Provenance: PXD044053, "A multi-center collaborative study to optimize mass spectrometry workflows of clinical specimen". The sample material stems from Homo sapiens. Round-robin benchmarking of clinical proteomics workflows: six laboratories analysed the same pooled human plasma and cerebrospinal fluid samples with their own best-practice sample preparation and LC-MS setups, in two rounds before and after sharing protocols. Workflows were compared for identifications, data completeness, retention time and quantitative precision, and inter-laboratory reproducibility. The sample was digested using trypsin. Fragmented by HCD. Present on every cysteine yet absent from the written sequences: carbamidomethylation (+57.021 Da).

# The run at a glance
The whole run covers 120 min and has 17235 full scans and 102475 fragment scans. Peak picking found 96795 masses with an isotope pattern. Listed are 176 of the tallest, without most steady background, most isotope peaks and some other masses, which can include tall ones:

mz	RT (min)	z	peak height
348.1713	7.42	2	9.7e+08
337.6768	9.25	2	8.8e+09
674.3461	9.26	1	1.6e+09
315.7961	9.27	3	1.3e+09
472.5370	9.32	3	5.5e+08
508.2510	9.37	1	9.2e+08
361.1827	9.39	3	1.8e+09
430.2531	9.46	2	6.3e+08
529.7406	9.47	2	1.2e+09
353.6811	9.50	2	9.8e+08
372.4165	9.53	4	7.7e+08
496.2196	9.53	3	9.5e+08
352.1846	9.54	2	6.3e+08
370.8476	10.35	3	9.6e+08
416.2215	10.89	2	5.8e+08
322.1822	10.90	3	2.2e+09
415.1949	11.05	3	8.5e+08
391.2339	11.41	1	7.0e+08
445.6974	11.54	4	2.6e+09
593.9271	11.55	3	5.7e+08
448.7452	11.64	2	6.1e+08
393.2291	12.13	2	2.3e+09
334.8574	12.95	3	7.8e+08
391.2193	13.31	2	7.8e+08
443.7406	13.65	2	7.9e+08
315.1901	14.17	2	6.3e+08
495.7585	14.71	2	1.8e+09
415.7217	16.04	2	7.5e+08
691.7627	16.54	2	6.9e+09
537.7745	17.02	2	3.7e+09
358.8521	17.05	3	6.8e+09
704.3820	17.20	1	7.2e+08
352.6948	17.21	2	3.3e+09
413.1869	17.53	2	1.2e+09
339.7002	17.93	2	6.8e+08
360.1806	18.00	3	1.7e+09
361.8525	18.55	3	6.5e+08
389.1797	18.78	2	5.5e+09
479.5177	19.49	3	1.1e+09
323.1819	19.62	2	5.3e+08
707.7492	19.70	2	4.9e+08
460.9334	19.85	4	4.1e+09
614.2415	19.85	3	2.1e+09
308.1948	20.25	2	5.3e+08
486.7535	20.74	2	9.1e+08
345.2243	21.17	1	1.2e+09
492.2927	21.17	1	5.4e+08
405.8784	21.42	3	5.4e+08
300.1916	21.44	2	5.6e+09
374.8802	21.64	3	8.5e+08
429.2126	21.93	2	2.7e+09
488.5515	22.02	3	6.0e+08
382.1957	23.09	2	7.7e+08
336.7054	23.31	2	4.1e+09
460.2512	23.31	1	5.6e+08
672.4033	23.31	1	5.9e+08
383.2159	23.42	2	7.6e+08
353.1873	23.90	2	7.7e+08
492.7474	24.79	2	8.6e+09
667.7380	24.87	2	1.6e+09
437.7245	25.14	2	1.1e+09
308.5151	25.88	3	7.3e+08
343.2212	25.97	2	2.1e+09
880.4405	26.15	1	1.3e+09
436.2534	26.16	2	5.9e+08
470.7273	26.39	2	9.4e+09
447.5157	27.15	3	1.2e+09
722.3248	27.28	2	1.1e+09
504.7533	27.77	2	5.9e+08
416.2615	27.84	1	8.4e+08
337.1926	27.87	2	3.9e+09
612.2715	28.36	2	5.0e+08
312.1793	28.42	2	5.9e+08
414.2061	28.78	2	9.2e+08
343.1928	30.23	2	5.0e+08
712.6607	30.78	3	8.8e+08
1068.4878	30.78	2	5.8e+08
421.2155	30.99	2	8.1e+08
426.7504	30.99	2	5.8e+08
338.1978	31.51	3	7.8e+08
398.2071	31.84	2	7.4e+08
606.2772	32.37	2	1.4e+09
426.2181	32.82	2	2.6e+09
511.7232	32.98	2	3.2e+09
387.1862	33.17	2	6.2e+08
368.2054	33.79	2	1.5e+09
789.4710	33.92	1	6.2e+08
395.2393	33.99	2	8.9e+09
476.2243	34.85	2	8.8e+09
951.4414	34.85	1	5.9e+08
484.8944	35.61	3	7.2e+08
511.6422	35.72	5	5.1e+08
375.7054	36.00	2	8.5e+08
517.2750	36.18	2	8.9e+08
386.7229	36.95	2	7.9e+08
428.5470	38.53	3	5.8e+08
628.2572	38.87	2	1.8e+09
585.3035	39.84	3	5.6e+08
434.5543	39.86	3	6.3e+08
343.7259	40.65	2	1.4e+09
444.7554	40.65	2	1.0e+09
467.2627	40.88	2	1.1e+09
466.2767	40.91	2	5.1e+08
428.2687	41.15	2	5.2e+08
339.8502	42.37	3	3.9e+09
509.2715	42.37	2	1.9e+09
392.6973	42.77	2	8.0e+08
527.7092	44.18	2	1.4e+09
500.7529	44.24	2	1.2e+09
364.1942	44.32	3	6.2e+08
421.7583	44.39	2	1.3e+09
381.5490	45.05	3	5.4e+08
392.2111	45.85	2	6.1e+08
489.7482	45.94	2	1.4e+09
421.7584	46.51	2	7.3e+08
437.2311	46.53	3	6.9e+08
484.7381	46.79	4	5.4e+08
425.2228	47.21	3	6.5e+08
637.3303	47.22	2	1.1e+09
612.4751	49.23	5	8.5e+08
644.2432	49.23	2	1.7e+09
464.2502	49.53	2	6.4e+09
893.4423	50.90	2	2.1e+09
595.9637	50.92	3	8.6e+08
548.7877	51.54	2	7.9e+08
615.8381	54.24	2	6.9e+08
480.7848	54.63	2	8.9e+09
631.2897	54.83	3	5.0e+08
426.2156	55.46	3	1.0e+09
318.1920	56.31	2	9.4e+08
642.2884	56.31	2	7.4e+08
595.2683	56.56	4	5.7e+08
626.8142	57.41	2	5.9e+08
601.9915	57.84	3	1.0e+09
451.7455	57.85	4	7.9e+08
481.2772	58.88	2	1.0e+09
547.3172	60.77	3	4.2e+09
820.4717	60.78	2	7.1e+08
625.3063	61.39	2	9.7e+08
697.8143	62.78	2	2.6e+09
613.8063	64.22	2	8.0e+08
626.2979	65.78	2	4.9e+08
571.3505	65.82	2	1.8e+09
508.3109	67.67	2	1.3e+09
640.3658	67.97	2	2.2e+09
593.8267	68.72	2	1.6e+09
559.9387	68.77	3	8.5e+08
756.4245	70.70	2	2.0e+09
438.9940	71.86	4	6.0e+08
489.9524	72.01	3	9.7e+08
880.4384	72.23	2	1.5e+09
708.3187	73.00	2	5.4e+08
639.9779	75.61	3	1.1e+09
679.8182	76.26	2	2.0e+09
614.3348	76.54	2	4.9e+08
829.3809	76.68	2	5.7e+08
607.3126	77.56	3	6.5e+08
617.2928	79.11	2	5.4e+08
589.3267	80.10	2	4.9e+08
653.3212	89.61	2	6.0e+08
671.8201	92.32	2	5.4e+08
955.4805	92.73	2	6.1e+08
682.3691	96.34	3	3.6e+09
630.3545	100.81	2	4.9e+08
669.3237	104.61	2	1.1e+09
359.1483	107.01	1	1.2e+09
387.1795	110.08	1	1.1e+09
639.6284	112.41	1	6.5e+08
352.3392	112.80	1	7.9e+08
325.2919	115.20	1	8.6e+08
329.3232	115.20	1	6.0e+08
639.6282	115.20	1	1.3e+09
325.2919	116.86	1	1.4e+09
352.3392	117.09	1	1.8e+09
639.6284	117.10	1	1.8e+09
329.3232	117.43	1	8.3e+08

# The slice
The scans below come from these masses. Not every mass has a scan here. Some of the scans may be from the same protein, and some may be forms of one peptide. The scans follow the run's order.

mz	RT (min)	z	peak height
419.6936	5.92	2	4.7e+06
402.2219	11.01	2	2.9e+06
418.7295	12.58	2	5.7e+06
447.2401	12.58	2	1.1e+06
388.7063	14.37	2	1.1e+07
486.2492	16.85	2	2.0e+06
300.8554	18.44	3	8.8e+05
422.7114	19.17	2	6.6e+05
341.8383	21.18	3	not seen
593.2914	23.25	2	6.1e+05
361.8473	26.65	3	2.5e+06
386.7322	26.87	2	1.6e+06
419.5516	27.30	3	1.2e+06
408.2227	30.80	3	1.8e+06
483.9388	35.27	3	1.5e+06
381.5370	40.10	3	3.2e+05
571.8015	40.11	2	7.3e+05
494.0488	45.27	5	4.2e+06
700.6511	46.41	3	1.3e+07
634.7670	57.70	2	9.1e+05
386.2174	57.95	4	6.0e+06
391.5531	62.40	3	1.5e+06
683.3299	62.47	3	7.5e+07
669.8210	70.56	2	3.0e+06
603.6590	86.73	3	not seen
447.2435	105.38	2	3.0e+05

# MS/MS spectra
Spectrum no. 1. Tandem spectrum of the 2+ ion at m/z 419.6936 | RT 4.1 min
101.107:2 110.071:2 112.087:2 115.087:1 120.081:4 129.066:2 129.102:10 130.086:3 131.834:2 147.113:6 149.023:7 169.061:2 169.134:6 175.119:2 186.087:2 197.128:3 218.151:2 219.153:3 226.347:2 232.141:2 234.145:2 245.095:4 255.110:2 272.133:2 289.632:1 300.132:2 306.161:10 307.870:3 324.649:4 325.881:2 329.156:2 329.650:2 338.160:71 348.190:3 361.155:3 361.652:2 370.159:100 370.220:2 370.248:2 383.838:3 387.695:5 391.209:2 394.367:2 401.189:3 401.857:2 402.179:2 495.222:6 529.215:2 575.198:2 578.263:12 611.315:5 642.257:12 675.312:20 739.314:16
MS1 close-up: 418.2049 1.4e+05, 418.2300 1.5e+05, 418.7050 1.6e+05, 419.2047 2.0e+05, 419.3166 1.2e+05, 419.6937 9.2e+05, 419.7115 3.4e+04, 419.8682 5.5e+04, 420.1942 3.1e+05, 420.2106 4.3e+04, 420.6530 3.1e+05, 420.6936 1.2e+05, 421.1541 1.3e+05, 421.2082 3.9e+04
Interpretation: VPM[Oxidation]M[Oxidation]NSK
Conf.: 0.99
Peak assignments:
mz,ion
147.113,y1
234.145,y2
348.190,y3
495.222,y4
642.257,y5
739.314,y6
370.159,y6(2+)
197.128,b2
129.102,y1-H2O
130.086,y1-NH3
578.263,y5-CH4SO
675.312,y6-CH4SO
338.160,y6-CH4SO(2+)
361.155,y6-H2O(2+)
169.134,a2
387.695,precursor-CH4SO(2+)
245.095,int(PM[Oxidation])
101.107,imm K

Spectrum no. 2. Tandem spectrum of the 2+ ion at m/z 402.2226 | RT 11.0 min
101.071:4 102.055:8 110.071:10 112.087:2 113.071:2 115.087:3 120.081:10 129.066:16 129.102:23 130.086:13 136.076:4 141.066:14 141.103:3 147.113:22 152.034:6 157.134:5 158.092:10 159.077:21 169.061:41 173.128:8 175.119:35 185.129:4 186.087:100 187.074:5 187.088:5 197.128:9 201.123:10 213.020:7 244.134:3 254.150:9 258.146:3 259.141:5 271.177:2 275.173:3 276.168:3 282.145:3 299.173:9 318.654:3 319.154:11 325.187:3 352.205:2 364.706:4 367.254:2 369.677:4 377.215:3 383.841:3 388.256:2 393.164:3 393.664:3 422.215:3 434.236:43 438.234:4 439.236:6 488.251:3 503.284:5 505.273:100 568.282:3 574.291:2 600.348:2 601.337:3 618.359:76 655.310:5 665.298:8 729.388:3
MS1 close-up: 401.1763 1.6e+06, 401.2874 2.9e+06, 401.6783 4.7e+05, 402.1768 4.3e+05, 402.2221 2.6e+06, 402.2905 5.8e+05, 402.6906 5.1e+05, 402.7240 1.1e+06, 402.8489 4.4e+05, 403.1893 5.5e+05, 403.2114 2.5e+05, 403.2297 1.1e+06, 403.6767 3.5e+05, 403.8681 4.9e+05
Interpretation: GQIAGTTR
Conf.: 0.99
Peak assignments:
mz,ion
175.119,y1
276.168,y2
377.215,y3
434.236,y4
505.273,y5
618.359,y6
186.087,b2
299.173,b3
259.141,y2-NH3
488.251,y5-NH3
244.134,y5-H2O(2+)
600.348,y6-H2O
601.337,y6-NH3
729.388,y7-NH3
364.706,y7-H2O(2+)
169.061,b2-NH3
282.145,b3-NH3
158.092,a2
271.177,a3
129.066,int(AG)
141.066,int(GT-H2O)
157.134,int(IA-CO)
159.077,int(GT)
185.129,int(IA)
101.071,imm Q
112.087,imm R-NH3

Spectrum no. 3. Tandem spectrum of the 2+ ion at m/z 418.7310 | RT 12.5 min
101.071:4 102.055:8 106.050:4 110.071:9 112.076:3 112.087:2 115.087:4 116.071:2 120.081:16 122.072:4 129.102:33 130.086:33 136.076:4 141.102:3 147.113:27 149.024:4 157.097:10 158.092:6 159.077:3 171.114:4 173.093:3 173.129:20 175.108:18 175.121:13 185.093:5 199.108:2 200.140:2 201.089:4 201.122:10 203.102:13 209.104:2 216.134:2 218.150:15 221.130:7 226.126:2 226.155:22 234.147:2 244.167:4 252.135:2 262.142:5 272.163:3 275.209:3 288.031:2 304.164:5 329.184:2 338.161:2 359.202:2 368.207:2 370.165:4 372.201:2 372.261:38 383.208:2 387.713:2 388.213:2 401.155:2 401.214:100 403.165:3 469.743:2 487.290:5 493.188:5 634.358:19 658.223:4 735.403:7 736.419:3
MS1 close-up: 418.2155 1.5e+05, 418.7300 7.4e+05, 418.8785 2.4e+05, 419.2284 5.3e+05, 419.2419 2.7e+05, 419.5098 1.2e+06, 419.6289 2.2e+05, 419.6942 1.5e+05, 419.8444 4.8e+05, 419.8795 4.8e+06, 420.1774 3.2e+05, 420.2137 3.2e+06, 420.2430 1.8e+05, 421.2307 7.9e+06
Interpretation: TTFDPKK
Conf.: 0.99
Peak assignments:
mz,ion
147.113,y1
275.209,y2
372.261,y3
487.290,y4
634.358,y5
735.403,y6
368.207,y6(2+)
203.102,b2
129.102,y1-H2O
130.086,y1-NH3
359.202,y6-H2O(2+)
185.093,b2-H2O
175.108,a2
120.081,imm F

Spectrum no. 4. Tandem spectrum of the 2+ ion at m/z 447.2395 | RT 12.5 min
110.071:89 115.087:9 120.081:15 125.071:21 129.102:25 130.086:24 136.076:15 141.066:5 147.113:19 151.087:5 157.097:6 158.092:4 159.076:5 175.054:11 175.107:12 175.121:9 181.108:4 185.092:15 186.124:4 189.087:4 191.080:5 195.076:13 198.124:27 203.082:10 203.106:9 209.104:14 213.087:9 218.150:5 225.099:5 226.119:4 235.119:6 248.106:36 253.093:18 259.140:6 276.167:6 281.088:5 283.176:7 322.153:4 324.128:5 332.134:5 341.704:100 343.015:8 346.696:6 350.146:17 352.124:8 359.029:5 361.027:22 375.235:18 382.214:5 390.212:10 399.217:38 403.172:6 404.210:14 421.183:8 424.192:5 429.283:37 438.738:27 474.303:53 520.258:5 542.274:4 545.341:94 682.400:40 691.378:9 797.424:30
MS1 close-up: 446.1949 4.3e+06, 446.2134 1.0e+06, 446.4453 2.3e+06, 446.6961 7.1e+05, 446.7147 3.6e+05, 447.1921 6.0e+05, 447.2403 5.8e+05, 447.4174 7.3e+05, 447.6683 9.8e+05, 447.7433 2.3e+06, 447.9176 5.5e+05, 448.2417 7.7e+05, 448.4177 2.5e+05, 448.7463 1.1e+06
Interpretation: unassigned

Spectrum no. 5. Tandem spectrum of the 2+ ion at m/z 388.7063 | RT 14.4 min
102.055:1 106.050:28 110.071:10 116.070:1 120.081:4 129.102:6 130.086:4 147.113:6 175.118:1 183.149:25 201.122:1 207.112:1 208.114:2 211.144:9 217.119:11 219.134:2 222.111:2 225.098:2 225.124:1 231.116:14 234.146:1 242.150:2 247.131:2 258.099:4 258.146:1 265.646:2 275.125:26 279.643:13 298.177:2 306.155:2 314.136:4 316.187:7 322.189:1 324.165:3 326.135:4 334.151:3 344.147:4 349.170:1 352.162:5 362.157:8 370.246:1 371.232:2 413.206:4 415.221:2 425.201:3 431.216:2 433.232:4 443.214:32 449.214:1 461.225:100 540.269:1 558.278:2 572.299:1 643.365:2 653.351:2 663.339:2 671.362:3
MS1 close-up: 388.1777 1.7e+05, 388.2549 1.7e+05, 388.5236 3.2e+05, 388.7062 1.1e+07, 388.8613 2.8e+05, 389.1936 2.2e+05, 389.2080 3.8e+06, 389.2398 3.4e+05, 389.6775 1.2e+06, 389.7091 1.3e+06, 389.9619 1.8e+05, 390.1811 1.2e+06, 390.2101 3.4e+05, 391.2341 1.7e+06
Interpretation: HHSVPIS
Conf.: 0.95
Peak assignments:
mz,ion
106.050,y1
219.134,y2
316.187,y3
275.125,b2
362.157,b3
461.225,b4
231.116,b4(2+)
558.278,b5
279.643,b5(2+)
671.362,b6
201.122,y2-H2O
298.177,y3-H2O
344.147,b3-H2O
443.214,b4-H2O
222.111,b4-H2O(2+)
540.269,b5-H2O
653.351,b6-H2O
247.131,a2
433.232,a4
643.365,a6
183.149,int(PI-CO)
211.144,int(PI)
225.098,int(HS)
306.155,int(HSV-H2O)
324.165,int(HSV)
110.071,imm H

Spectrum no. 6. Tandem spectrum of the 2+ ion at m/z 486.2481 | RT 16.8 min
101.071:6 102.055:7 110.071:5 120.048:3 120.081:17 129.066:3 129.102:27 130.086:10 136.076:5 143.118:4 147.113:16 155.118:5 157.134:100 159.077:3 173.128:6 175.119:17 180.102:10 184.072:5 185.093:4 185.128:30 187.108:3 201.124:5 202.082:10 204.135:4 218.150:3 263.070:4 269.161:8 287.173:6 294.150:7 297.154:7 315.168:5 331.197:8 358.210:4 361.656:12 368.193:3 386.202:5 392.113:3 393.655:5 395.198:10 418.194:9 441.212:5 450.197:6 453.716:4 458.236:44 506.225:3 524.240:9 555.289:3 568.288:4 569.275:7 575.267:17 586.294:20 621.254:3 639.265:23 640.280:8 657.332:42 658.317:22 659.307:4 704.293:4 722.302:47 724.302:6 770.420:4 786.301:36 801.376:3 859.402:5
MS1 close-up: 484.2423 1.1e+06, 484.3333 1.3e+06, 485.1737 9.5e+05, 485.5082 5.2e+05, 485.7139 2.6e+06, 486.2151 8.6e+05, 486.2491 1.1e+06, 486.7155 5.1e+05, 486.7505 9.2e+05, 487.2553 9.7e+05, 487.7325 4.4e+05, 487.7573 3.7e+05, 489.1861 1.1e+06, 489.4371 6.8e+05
Interpretation: GGSLAQPADR
Conf.: 0.99
Peak assignments:
mz,ion
175.119,y1
458.236,y4
586.294,y5
657.332,y6
770.420,y7
202.082,b3
315.168,b4
386.202,b5
441.212,y4-NH3
568.288,y5-H2O
184.072,b3-H2O
297.154,b4-H2O
368.193,b5-H2O
287.173,a4
358.210,a5
101.071,imm Q
Probable co-eluting peptide: ALM[Oxidation]DETM[Oxidation]K, 2+, precursor 485.71. Ions: y1 147.113, b2 185.128, y2 294.150, y3 395.198, y4 524.240, y5 639.265, y6 786.301

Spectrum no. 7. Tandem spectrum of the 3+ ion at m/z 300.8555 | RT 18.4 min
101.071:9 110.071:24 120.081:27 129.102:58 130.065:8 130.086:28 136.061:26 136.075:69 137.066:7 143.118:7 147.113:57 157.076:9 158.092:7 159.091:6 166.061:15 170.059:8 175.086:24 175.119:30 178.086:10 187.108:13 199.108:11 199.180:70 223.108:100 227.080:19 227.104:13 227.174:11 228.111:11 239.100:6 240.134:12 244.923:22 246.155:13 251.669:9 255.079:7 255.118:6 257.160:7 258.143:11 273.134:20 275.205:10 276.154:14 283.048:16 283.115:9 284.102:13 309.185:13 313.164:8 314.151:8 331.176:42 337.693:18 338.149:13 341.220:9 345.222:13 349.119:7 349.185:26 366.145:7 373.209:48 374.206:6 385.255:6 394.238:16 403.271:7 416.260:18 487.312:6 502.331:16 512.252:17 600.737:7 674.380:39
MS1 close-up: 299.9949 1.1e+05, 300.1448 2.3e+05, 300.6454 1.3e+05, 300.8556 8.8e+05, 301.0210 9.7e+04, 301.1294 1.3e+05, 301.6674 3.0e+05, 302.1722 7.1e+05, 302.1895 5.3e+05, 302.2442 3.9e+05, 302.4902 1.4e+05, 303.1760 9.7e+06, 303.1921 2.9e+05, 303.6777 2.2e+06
Interpretation: LLGDVQKK
Conf.: 0.99
Peak assignments:
mz,ion
147.113,y1
275.205,y2
403.271,y3
502.331,y4
251.669,y4(2+)
309.185,y5(2+)
674.380,y6
337.693,y6(2+)
394.238,y7(2+)
227.174,b2
129.102,y1-H2O
130.086,y1-NH3
385.255,y3-H2O
199.180,a2
101.071,imm Q

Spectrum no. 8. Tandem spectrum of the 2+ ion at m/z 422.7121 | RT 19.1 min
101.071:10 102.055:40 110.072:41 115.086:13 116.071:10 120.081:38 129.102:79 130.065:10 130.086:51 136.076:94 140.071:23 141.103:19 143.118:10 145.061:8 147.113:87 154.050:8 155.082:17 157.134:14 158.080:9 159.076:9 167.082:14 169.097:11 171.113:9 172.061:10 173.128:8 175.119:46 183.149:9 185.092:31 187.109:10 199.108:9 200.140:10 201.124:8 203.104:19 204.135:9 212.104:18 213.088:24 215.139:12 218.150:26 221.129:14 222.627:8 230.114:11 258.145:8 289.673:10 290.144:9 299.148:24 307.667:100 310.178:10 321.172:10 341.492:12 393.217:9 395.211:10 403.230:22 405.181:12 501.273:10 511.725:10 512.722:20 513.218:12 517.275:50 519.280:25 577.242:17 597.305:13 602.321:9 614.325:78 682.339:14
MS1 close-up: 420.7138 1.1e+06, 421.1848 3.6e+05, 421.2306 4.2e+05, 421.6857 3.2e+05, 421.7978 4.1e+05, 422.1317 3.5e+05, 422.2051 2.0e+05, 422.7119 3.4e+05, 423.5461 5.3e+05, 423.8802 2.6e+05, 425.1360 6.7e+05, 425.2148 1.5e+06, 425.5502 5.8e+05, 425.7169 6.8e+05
Interpretation: ETPNLDR
Conf.: 0.85
Close rivals: anything else, probability 0.15
Peak assignments:
mz,ion
175.119,y1
290.144,y2
403.230,y3
517.275,y4
614.325,y5
307.667,y5(2+)
597.305,y5-NH3
213.088,b2-H2O
102.055,a1
203.104,a2

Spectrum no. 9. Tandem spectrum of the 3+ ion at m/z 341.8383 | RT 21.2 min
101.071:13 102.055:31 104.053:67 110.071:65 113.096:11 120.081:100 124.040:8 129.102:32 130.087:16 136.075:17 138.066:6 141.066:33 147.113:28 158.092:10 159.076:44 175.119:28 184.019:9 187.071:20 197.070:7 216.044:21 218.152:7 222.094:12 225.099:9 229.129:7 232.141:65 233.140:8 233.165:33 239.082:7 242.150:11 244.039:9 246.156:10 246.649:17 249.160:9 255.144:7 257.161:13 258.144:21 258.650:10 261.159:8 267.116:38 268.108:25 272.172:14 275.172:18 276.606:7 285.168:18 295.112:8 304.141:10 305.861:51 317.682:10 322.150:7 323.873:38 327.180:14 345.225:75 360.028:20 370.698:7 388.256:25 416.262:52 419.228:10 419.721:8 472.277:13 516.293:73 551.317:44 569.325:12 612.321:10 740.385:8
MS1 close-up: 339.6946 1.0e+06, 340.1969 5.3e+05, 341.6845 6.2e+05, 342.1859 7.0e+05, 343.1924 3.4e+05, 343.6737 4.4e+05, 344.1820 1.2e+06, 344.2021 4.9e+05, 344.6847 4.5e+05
Interpretation: GEPSHPFPR
Conf.: 0.99
Peak assignments:
mz,ion
175.119,y1
272.172,y2
516.293,y4
258.650,y4(2+)
327.180,y5(2+)
740.385,y6
370.698,y6(2+)
187.071,b2
158.092,y1-NH3
255.144,y2-NH3
159.076,a2
304.141,int(PSH-H2O)
322.150,int(PSH)
102.055,imm E
110.071,imm H
120.081,imm F

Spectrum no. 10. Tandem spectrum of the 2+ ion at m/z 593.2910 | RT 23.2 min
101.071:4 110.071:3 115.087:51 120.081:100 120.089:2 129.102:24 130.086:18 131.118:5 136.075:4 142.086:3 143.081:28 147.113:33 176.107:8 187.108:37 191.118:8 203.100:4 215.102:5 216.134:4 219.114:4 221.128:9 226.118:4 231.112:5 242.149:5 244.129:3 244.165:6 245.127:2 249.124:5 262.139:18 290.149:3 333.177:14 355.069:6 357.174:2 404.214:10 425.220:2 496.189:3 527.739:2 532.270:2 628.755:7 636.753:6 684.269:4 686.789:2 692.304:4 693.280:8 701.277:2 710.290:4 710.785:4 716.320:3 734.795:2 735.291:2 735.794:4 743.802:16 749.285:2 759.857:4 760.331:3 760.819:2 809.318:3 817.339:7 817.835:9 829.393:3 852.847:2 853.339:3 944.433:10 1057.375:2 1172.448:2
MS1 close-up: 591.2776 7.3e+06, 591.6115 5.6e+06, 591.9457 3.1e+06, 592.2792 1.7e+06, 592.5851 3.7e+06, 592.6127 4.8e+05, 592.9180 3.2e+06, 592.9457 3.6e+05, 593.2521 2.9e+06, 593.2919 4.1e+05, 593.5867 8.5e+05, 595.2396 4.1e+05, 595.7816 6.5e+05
Interpretation: IQDINDNEPK
Conf.: 0.90
Peak assignments:
mz,ion
147.113,y1
244.165,y2
716.320,y6
944.433,y8
242.149,b2
357.174,b3
129.102,y1-H2O
130.086,y1-NH3
527.739,y9-H2O(2+)
101.071,imm Q

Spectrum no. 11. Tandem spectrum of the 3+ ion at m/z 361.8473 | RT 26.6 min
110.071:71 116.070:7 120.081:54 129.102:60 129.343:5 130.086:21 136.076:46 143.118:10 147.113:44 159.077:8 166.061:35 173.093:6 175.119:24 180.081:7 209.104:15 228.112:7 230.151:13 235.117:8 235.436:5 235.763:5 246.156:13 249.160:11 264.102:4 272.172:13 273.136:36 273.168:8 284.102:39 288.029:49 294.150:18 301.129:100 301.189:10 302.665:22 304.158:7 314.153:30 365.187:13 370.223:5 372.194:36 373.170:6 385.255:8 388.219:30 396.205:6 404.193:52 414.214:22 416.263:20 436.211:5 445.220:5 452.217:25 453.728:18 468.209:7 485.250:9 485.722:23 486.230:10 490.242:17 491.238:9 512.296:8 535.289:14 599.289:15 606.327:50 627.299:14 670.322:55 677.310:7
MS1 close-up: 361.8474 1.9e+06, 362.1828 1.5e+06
Interpretation: LYHAFSAM[Oxidation]K
Conf.: 0.99
Peak assignments:
mz,ion
147.113,y1
294.150,y2
365.187,y3
452.217,y4
599.289,y5
670.322,y6
404.193,y7(2+)
485.722,y8(2+)
414.214,b3
485.250,b4
129.102,y1-H2O
130.086,y1-NH3
230.151,y2-CH4SO
301.189,y3-CH4SO
388.219,y4-CH4SO
535.289,y5-CH4SO
606.327,y6-CH4SO
372.194,y7-CH4SO(2+)
453.728,y8-CH4SO(2+)
396.205,b3-H2O
249.160,a2
110.071,imm H
120.081,imm F
136.076,imm Y

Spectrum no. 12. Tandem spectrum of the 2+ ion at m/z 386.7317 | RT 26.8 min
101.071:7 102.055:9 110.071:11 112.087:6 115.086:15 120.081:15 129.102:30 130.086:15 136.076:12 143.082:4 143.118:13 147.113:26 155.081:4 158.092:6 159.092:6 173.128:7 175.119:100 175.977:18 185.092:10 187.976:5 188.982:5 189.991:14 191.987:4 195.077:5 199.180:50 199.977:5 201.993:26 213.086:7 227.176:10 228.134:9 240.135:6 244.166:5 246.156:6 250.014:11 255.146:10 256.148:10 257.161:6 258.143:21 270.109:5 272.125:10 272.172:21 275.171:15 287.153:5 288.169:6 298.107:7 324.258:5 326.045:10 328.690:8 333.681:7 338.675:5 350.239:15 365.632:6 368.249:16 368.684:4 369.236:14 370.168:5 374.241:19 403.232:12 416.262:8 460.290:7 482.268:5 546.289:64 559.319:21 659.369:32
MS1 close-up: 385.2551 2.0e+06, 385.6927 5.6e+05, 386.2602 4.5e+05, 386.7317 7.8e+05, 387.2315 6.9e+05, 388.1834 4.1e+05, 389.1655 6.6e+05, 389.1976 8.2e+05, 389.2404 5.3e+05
Relative to scan 7, the neutral mass is about 128.10 Da lighter. Recurring here: that scan's b2 and y1. Shifted by that mass: that scan's y3 to 275.171 (y2 here), y4 to 374.241 (y3 here), y6 to 546.289 (y5 here).
Interpretation: LLGDVQK
Conf.: 0.95
Peak assignments:
mz,ion
147.113,y1
275.171,y2
374.241,y3
546.289,y5
659.369,y6
227.176,b2
129.102,y1-H2O
130.086,y1-NH3
257.161,y2-H2O
258.143,y2-NH3
199.180,a2
272.125,int(GDV)
101.071,imm Q

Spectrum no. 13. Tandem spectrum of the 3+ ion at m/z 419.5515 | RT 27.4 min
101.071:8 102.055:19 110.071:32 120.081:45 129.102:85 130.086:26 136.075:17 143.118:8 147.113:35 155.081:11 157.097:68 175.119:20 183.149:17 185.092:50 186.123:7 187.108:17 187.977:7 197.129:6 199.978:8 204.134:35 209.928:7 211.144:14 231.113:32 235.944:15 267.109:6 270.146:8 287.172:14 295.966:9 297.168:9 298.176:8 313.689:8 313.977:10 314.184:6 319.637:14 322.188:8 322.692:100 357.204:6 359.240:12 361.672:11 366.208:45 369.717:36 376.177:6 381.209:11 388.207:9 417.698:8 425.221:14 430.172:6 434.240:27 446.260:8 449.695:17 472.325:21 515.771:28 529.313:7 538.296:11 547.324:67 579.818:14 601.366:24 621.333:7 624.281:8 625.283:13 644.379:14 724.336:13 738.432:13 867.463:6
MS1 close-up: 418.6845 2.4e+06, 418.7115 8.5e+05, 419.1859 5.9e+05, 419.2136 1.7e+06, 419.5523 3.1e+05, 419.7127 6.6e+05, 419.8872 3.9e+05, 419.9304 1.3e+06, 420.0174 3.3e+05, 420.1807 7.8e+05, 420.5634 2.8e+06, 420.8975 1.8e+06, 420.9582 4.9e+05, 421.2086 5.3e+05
Interpretation: DHRNDIM[Oxidation]LVK
Conf.: 0.90
Peak assignments:
mz,ion
147.113,y1
381.209,y9(3+)
319.637,b5(2+)
376.177,b6(2+)
449.695,b7(2+)
129.102,y1-H2O
130.086,y1-NH3
110.071,imm H

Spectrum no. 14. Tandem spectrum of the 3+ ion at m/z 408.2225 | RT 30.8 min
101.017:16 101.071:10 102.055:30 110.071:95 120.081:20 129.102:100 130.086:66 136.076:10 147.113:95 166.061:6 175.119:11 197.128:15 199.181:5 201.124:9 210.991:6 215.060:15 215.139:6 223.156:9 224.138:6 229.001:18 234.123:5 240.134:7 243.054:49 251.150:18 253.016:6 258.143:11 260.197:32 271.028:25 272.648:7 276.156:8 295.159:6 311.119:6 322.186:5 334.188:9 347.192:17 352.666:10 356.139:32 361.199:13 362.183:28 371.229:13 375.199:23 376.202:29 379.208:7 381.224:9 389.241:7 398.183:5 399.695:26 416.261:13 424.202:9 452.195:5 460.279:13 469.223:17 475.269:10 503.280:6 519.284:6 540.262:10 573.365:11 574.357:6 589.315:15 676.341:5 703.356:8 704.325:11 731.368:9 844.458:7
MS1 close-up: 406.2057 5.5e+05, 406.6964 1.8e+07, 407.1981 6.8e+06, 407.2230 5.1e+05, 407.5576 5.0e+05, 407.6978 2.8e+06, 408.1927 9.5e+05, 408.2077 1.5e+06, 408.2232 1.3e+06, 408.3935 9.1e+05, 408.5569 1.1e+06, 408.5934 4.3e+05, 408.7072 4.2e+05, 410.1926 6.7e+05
Interpretation: QLHLNNNELK
Conf.: 0.99
Peak assignments:
mz,ion
147.113,y1
260.197,y2
389.241,y3
503.280,y4
731.368,y6
844.458,y7
379.208,b3
129.102,y1-H2O
130.086,y1-NH3
371.229,y3-H2O
224.138,b2-H2O
361.199,b3-H2O
362.183,b3-NH3
475.269,b4-NH3
589.315,b5-NH3
295.159,b5-NH3(2+)
703.356,b6-NH3
101.071,a1
102.055,imm E
110.071,imm H

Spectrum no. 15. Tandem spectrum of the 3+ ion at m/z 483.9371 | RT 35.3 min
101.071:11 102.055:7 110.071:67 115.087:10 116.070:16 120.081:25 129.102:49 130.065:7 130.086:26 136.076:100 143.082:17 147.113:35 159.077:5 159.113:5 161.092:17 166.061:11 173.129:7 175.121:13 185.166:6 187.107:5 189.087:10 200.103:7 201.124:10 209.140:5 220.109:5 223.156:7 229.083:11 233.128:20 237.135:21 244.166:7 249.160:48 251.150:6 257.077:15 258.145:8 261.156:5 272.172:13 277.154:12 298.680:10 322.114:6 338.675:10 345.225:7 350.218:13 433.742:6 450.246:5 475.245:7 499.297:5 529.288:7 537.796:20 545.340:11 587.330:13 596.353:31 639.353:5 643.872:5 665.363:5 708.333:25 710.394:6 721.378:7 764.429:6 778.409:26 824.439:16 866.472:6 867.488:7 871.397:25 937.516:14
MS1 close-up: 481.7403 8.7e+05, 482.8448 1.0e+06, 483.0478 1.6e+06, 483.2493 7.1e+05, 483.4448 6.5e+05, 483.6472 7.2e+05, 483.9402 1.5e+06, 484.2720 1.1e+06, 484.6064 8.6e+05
Interpretation: YIVHLGQHNLQK
Conf.: 0.99
Peak assignments:
mz,ion
147.113,y1
639.353,y5
824.439,y7
937.516,y8
537.796,y9(2+)
587.330,y10(2+)
643.872,y11(2+)
277.154,b2
129.102,y1-H2O
130.086,y1-NH3
258.145,y2-NH3
529.288,y9-NH3(2+)
249.160,a2
350.218,int(IVH)
101.071,imm Q
110.071,imm H
136.076,imm Y

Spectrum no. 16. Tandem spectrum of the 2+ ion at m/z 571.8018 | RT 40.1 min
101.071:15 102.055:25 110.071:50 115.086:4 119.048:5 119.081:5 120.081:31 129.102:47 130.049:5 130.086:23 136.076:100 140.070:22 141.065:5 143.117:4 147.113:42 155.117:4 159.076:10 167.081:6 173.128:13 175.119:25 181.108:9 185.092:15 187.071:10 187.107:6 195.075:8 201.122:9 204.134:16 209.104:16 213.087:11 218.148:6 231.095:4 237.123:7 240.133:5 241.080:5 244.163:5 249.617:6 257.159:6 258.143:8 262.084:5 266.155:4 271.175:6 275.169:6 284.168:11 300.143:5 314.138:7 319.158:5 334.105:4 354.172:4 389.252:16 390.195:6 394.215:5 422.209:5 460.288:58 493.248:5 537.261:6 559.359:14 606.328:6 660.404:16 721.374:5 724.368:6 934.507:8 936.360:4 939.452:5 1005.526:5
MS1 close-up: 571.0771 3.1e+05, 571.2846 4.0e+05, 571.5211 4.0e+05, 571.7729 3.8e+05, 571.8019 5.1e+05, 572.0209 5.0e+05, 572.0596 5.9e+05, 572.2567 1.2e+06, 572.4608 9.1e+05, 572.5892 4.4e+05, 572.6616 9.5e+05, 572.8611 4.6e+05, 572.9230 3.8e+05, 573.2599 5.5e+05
Interpretation: HANVALFADGK
Conf.: 0.99
Peak assignments:
mz,ion
147.113,y1
204.134,y2
319.158,y3
390.195,y4
537.261,y5
721.374,y7
1005.526,y10
209.104,b2
422.209,b4
493.248,b5
606.328,b6
939.452,b9
129.102,y1-H2O
130.086,y1-NH3
187.107,y2-NH3
181.108,a2
394.215,a4
110.071,imm H
120.081,imm F

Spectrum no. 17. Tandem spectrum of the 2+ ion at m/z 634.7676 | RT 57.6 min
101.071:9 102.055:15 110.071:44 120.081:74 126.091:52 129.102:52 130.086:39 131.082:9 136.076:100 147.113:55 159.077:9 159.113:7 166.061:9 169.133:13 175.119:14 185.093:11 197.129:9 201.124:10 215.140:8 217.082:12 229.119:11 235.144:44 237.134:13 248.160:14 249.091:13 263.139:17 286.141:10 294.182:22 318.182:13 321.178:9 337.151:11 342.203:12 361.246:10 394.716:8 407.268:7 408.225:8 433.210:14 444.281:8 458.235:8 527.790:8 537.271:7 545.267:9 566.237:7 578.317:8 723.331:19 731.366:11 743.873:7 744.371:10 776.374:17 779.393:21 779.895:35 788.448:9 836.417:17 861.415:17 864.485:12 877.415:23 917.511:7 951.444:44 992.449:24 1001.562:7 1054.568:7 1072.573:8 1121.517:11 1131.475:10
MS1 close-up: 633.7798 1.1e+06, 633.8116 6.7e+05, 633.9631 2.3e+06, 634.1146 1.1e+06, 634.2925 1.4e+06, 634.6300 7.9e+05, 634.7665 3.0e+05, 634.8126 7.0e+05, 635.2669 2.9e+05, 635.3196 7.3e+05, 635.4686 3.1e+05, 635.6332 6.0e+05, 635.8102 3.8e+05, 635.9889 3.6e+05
Interpretation: M[Oxidation]EDTGSYFFR
Conf.: 0.90
Peak assignments:
mz,ion
175.119,y1
776.374,y6
877.415,y7
992.449,y8
249.091,a2
102.055,imm E
120.081,imm F
136.076,imm Y

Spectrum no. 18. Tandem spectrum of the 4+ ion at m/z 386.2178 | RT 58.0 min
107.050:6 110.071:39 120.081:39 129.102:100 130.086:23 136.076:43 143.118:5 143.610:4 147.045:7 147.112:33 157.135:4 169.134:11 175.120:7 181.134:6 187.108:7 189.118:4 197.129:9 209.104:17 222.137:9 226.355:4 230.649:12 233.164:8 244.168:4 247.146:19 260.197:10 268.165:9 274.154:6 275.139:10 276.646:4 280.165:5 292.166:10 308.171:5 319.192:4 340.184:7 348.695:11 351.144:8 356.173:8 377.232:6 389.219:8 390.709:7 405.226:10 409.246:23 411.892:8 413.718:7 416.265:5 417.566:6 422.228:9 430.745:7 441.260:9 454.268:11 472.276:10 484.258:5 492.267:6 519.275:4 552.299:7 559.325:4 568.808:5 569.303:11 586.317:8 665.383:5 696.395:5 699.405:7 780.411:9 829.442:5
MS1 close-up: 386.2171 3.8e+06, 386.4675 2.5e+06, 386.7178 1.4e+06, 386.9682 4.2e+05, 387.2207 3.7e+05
Interpretation: KYPVAHFID[Dehydrated]QTLK
Conf.: 0.55
Close rivals: KYPVAHFIDQT[Dehydrated]LK, probability 0.30
The peaks do not settle the modification site.
Peak assignments (first sequence):
mz,ion
147.112,y1
260.197,y2
586.317,y5
699.405,y6
492.267,y8(2+)
417.566,y11(3+)
292.166,b2
389.219,b3
559.325,b5
280.165,b5(2+)
696.395,b6
348.695,b6(2+)
422.228,b7(2+)
129.102,y1-H2O
130.086,y1-NH3
472.276,y4-NH3
569.303,y5-NH3
829.442,y7-NH3
519.275,y9-NH3(2+)
568.808,y10-NH3(2+)
274.154,b2-H2O
275.139,b2-NH3
340.184,b6-NH3(2+)
413.718,b7-NH3(2+)
169.134,int(PV-CO)
197.129,int(PV)
209.104,int(AH)
268.165,int(PVA)
308.171,int(VAH)
356.173,int(AHF)
405.226,int(PVAH)
110.071,imm H
120.081,imm F
136.076,imm Y

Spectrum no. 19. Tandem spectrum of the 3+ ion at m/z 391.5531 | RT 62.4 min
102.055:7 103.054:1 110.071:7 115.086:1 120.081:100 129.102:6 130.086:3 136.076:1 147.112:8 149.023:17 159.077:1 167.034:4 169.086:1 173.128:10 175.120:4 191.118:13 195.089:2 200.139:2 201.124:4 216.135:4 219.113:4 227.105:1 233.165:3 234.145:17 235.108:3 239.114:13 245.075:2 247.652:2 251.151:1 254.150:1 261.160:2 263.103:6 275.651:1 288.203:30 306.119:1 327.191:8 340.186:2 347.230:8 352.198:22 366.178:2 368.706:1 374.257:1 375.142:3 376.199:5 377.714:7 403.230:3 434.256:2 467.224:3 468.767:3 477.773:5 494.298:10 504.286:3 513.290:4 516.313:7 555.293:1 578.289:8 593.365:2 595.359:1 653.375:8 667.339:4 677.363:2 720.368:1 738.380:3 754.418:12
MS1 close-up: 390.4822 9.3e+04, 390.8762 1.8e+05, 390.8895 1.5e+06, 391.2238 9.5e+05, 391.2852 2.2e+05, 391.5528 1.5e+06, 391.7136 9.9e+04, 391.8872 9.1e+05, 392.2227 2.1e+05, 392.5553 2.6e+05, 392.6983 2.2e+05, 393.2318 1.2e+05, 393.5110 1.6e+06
Interpretation: FASLTHLDIR
Conf.: 0.99
Peak assignments:
mz,ion
175.120,y1
288.203,y2
403.230,y3
516.313,y4
653.375,y5
327.191,y5(2+)
754.418,y6
377.714,y6(2+)
434.256,y7(2+)
477.773,y8(2+)
513.290,y9(2+)
219.113,b2
368.706,y6-H2O(2+)
468.767,y8-H2O(2+)
504.286,y9-H2O(2+)
191.118,a2
159.077,int(AS)
173.128,int(SL-CO)
201.124,int(SL)
251.151,int(HL)
366.178,int(HLD)
467.224,int(THLD)
110.071,imm H
120.081,imm F
Probable co-eluting peptide: THLPEVFLSK, 3+, precursor 390.89. Ions: y1 147.112, y2 234.145, b2 239.114, y3 347.230, b3 352.198, y4 494.298, b5 578.289, y5 593.365, b6 677.363

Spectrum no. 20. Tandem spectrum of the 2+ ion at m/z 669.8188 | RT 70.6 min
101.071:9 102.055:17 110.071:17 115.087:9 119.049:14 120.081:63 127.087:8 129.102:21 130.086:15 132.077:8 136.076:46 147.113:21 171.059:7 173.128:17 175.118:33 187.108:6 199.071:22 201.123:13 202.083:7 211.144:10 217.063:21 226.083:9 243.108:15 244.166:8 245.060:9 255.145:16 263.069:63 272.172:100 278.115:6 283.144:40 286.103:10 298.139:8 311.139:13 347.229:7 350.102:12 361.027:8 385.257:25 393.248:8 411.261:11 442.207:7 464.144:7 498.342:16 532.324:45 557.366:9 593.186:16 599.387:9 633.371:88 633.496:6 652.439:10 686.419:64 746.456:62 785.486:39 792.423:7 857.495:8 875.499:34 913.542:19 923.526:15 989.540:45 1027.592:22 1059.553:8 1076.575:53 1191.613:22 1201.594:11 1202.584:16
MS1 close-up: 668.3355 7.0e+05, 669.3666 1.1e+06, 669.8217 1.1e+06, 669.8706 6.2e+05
Interpretation: M[Oxidation]DSNELTFIPR
Conf.: 0.99
Peak assignments:
mz,ion
175.118,y1
272.172,y2
385.257,y3
532.324,y4
633.371,y5
746.456,y6
875.499,y7
989.540,y8
1076.575,y9
263.069,b2
350.102,b3
464.144,b4
593.186,b5
255.145,y2-NH3
857.495,y7-H2O
1059.553,y9-NH3
199.071,b2-CH4SO
245.060,b2-H2O
286.103,b3-CH4SO
202.083,int(SN)
211.144,int(IP)
102.055,imm E
120.081,imm F
Probable co-eluting peptide: FYNQVSTPLLR, 2+, precursor 669.37. Ions: b2 311.139, y4 498.342, y5 599.387, y6 686.419, y7 785.486, y8 913.542, y9 1027.592

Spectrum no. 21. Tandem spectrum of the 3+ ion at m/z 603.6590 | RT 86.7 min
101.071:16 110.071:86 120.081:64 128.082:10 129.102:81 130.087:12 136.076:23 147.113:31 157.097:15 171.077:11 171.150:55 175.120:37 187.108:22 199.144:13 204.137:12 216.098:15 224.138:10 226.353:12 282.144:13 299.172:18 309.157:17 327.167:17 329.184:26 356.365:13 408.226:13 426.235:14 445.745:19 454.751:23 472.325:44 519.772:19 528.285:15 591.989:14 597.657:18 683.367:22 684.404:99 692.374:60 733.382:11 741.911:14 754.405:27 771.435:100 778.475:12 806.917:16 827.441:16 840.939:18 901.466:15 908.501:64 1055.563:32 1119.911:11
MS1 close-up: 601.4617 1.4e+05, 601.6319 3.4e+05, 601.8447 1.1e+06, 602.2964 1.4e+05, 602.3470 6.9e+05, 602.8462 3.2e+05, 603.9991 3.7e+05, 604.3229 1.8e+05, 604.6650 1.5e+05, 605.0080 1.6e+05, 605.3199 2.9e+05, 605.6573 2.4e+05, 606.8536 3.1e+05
Interpretation: GVT[Dehydrated]SVSQIFHSPDLAIR
Conf.: 0.55
Close rivals: GVTS[Dehydrated]VSQIFHSPDLAIR, probability 0.30
The peaks do not settle the modification site.
Peak assignments (first sequence):
mz,ion
175.120,y1
472.325,y4
684.404,y6
771.435,y7
908.501,y8
454.751,y8(2+)
1055.563,y9
528.285,y9(2+)
692.374,y12(2+)
741.911,y13(2+)
157.097,b2
327.167,b4
426.235,b5
754.405,b8
901.466,b9
519.772,b10(2+)
445.745,y8-H2O(2+)
683.367,y12-H2O(2+)
309.157,b4-H2O
408.226,b5-H2O
129.102,a2
299.172,a4
597.657,precursor-H2O(3+)
171.077,int(T[Dehydrated]S)
187.108,int(SV)
216.098,int(SQ)
329.184,int(SQI)
101.071,imm Q
110.071,imm H
120.081,imm F

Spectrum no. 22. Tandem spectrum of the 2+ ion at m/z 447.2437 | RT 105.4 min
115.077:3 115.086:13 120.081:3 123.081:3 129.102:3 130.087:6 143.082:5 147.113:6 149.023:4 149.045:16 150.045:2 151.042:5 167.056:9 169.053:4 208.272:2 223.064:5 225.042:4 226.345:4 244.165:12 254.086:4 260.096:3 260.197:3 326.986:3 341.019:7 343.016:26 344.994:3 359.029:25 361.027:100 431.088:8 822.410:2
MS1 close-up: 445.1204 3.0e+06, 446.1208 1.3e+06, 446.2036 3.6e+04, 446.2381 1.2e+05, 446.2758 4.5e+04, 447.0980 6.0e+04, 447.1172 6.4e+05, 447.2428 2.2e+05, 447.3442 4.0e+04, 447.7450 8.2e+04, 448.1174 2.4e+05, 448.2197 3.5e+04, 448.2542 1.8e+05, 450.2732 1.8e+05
Interpretation: no confident match

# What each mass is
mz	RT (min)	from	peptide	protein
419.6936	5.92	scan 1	VPM[Oxidation]M[Oxidation]NSK	SERPING1
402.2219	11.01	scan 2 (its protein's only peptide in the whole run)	GQIAGTTR	TAFA5 (rests on one peptide)
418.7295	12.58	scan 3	TTFDPKK	SERPING1
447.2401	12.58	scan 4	unlabelled	-
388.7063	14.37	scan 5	HHSVPIS	NRXN3
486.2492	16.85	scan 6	GGSLAQPADR	CLEC11A
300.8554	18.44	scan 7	LLGDVQKK	SIGLEC5 (or a close relative)
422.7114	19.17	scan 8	ETPNLDR	GALNS
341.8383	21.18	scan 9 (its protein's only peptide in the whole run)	GEPSHPFPR	MEGF9 (rests on one peptide)
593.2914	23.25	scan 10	IQDINDNEPK	CDH7 (or a close relative)
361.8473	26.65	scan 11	LYHAFSAM[Oxidation]K	SERPING1
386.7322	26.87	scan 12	LLGDVQK	SIGLEC5 (or a close relative)
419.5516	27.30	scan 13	DHRNDIM[Oxidation]LVK	KLK11
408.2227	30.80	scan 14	QLHLNNNELK	SLITRK4
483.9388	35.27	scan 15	YIVHLGQHNLQK	KLK11
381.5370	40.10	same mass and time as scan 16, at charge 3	HANVALFADGK	SEMA6A
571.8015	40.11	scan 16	HANVALFADGK	SEMA6A
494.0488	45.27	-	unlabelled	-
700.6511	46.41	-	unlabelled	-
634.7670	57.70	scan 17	M[Oxidation]EDTGSYFFR	SIGLEC5 (or a close relative)
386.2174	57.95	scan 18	KYPVAHFID[Dehydrated]QTLK (site uncertain)	SERPING1
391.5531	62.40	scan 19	FASLTHLDIR	SLITRK4
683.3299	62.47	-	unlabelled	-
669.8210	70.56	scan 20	M[Oxidation]DSNELTFIPR	ISLR
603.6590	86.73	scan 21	GVT[Dehydrated]SVSQIFHSPDLAIR (site uncertain)	SERPING1
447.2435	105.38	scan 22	unlabelled	-

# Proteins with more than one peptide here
- Scans 1, 3, 11, 18 and 21: 5 peptides of Plasma protease C1 inhibitor (SERPING1, P05155). These scans cover residues 153-161, 217-233, 301-307 and 322-341 of its 500 residues.
- Scans 7, 12 and 17: 3 peptides of Sialic acid-binding Ig-like lectin 5 (SIGLEC5, O15389). These scans cover residues 92-99 and 110-119 of its 551 residues. Each could also come from a close relative.
- Scans 13 and 15: 2 peptides of Kallikrein-11 (KLK11, Q9UBX7). These scans cover residues 100-111 and 138-147 of its 282 residues.
- Scans 14 and 19: 2 peptides of SLIT and NTRK-like protein 4 (SLITRK4, Q8IW52). These scans cover residues 111-120 and 177-186 of its 837 residues.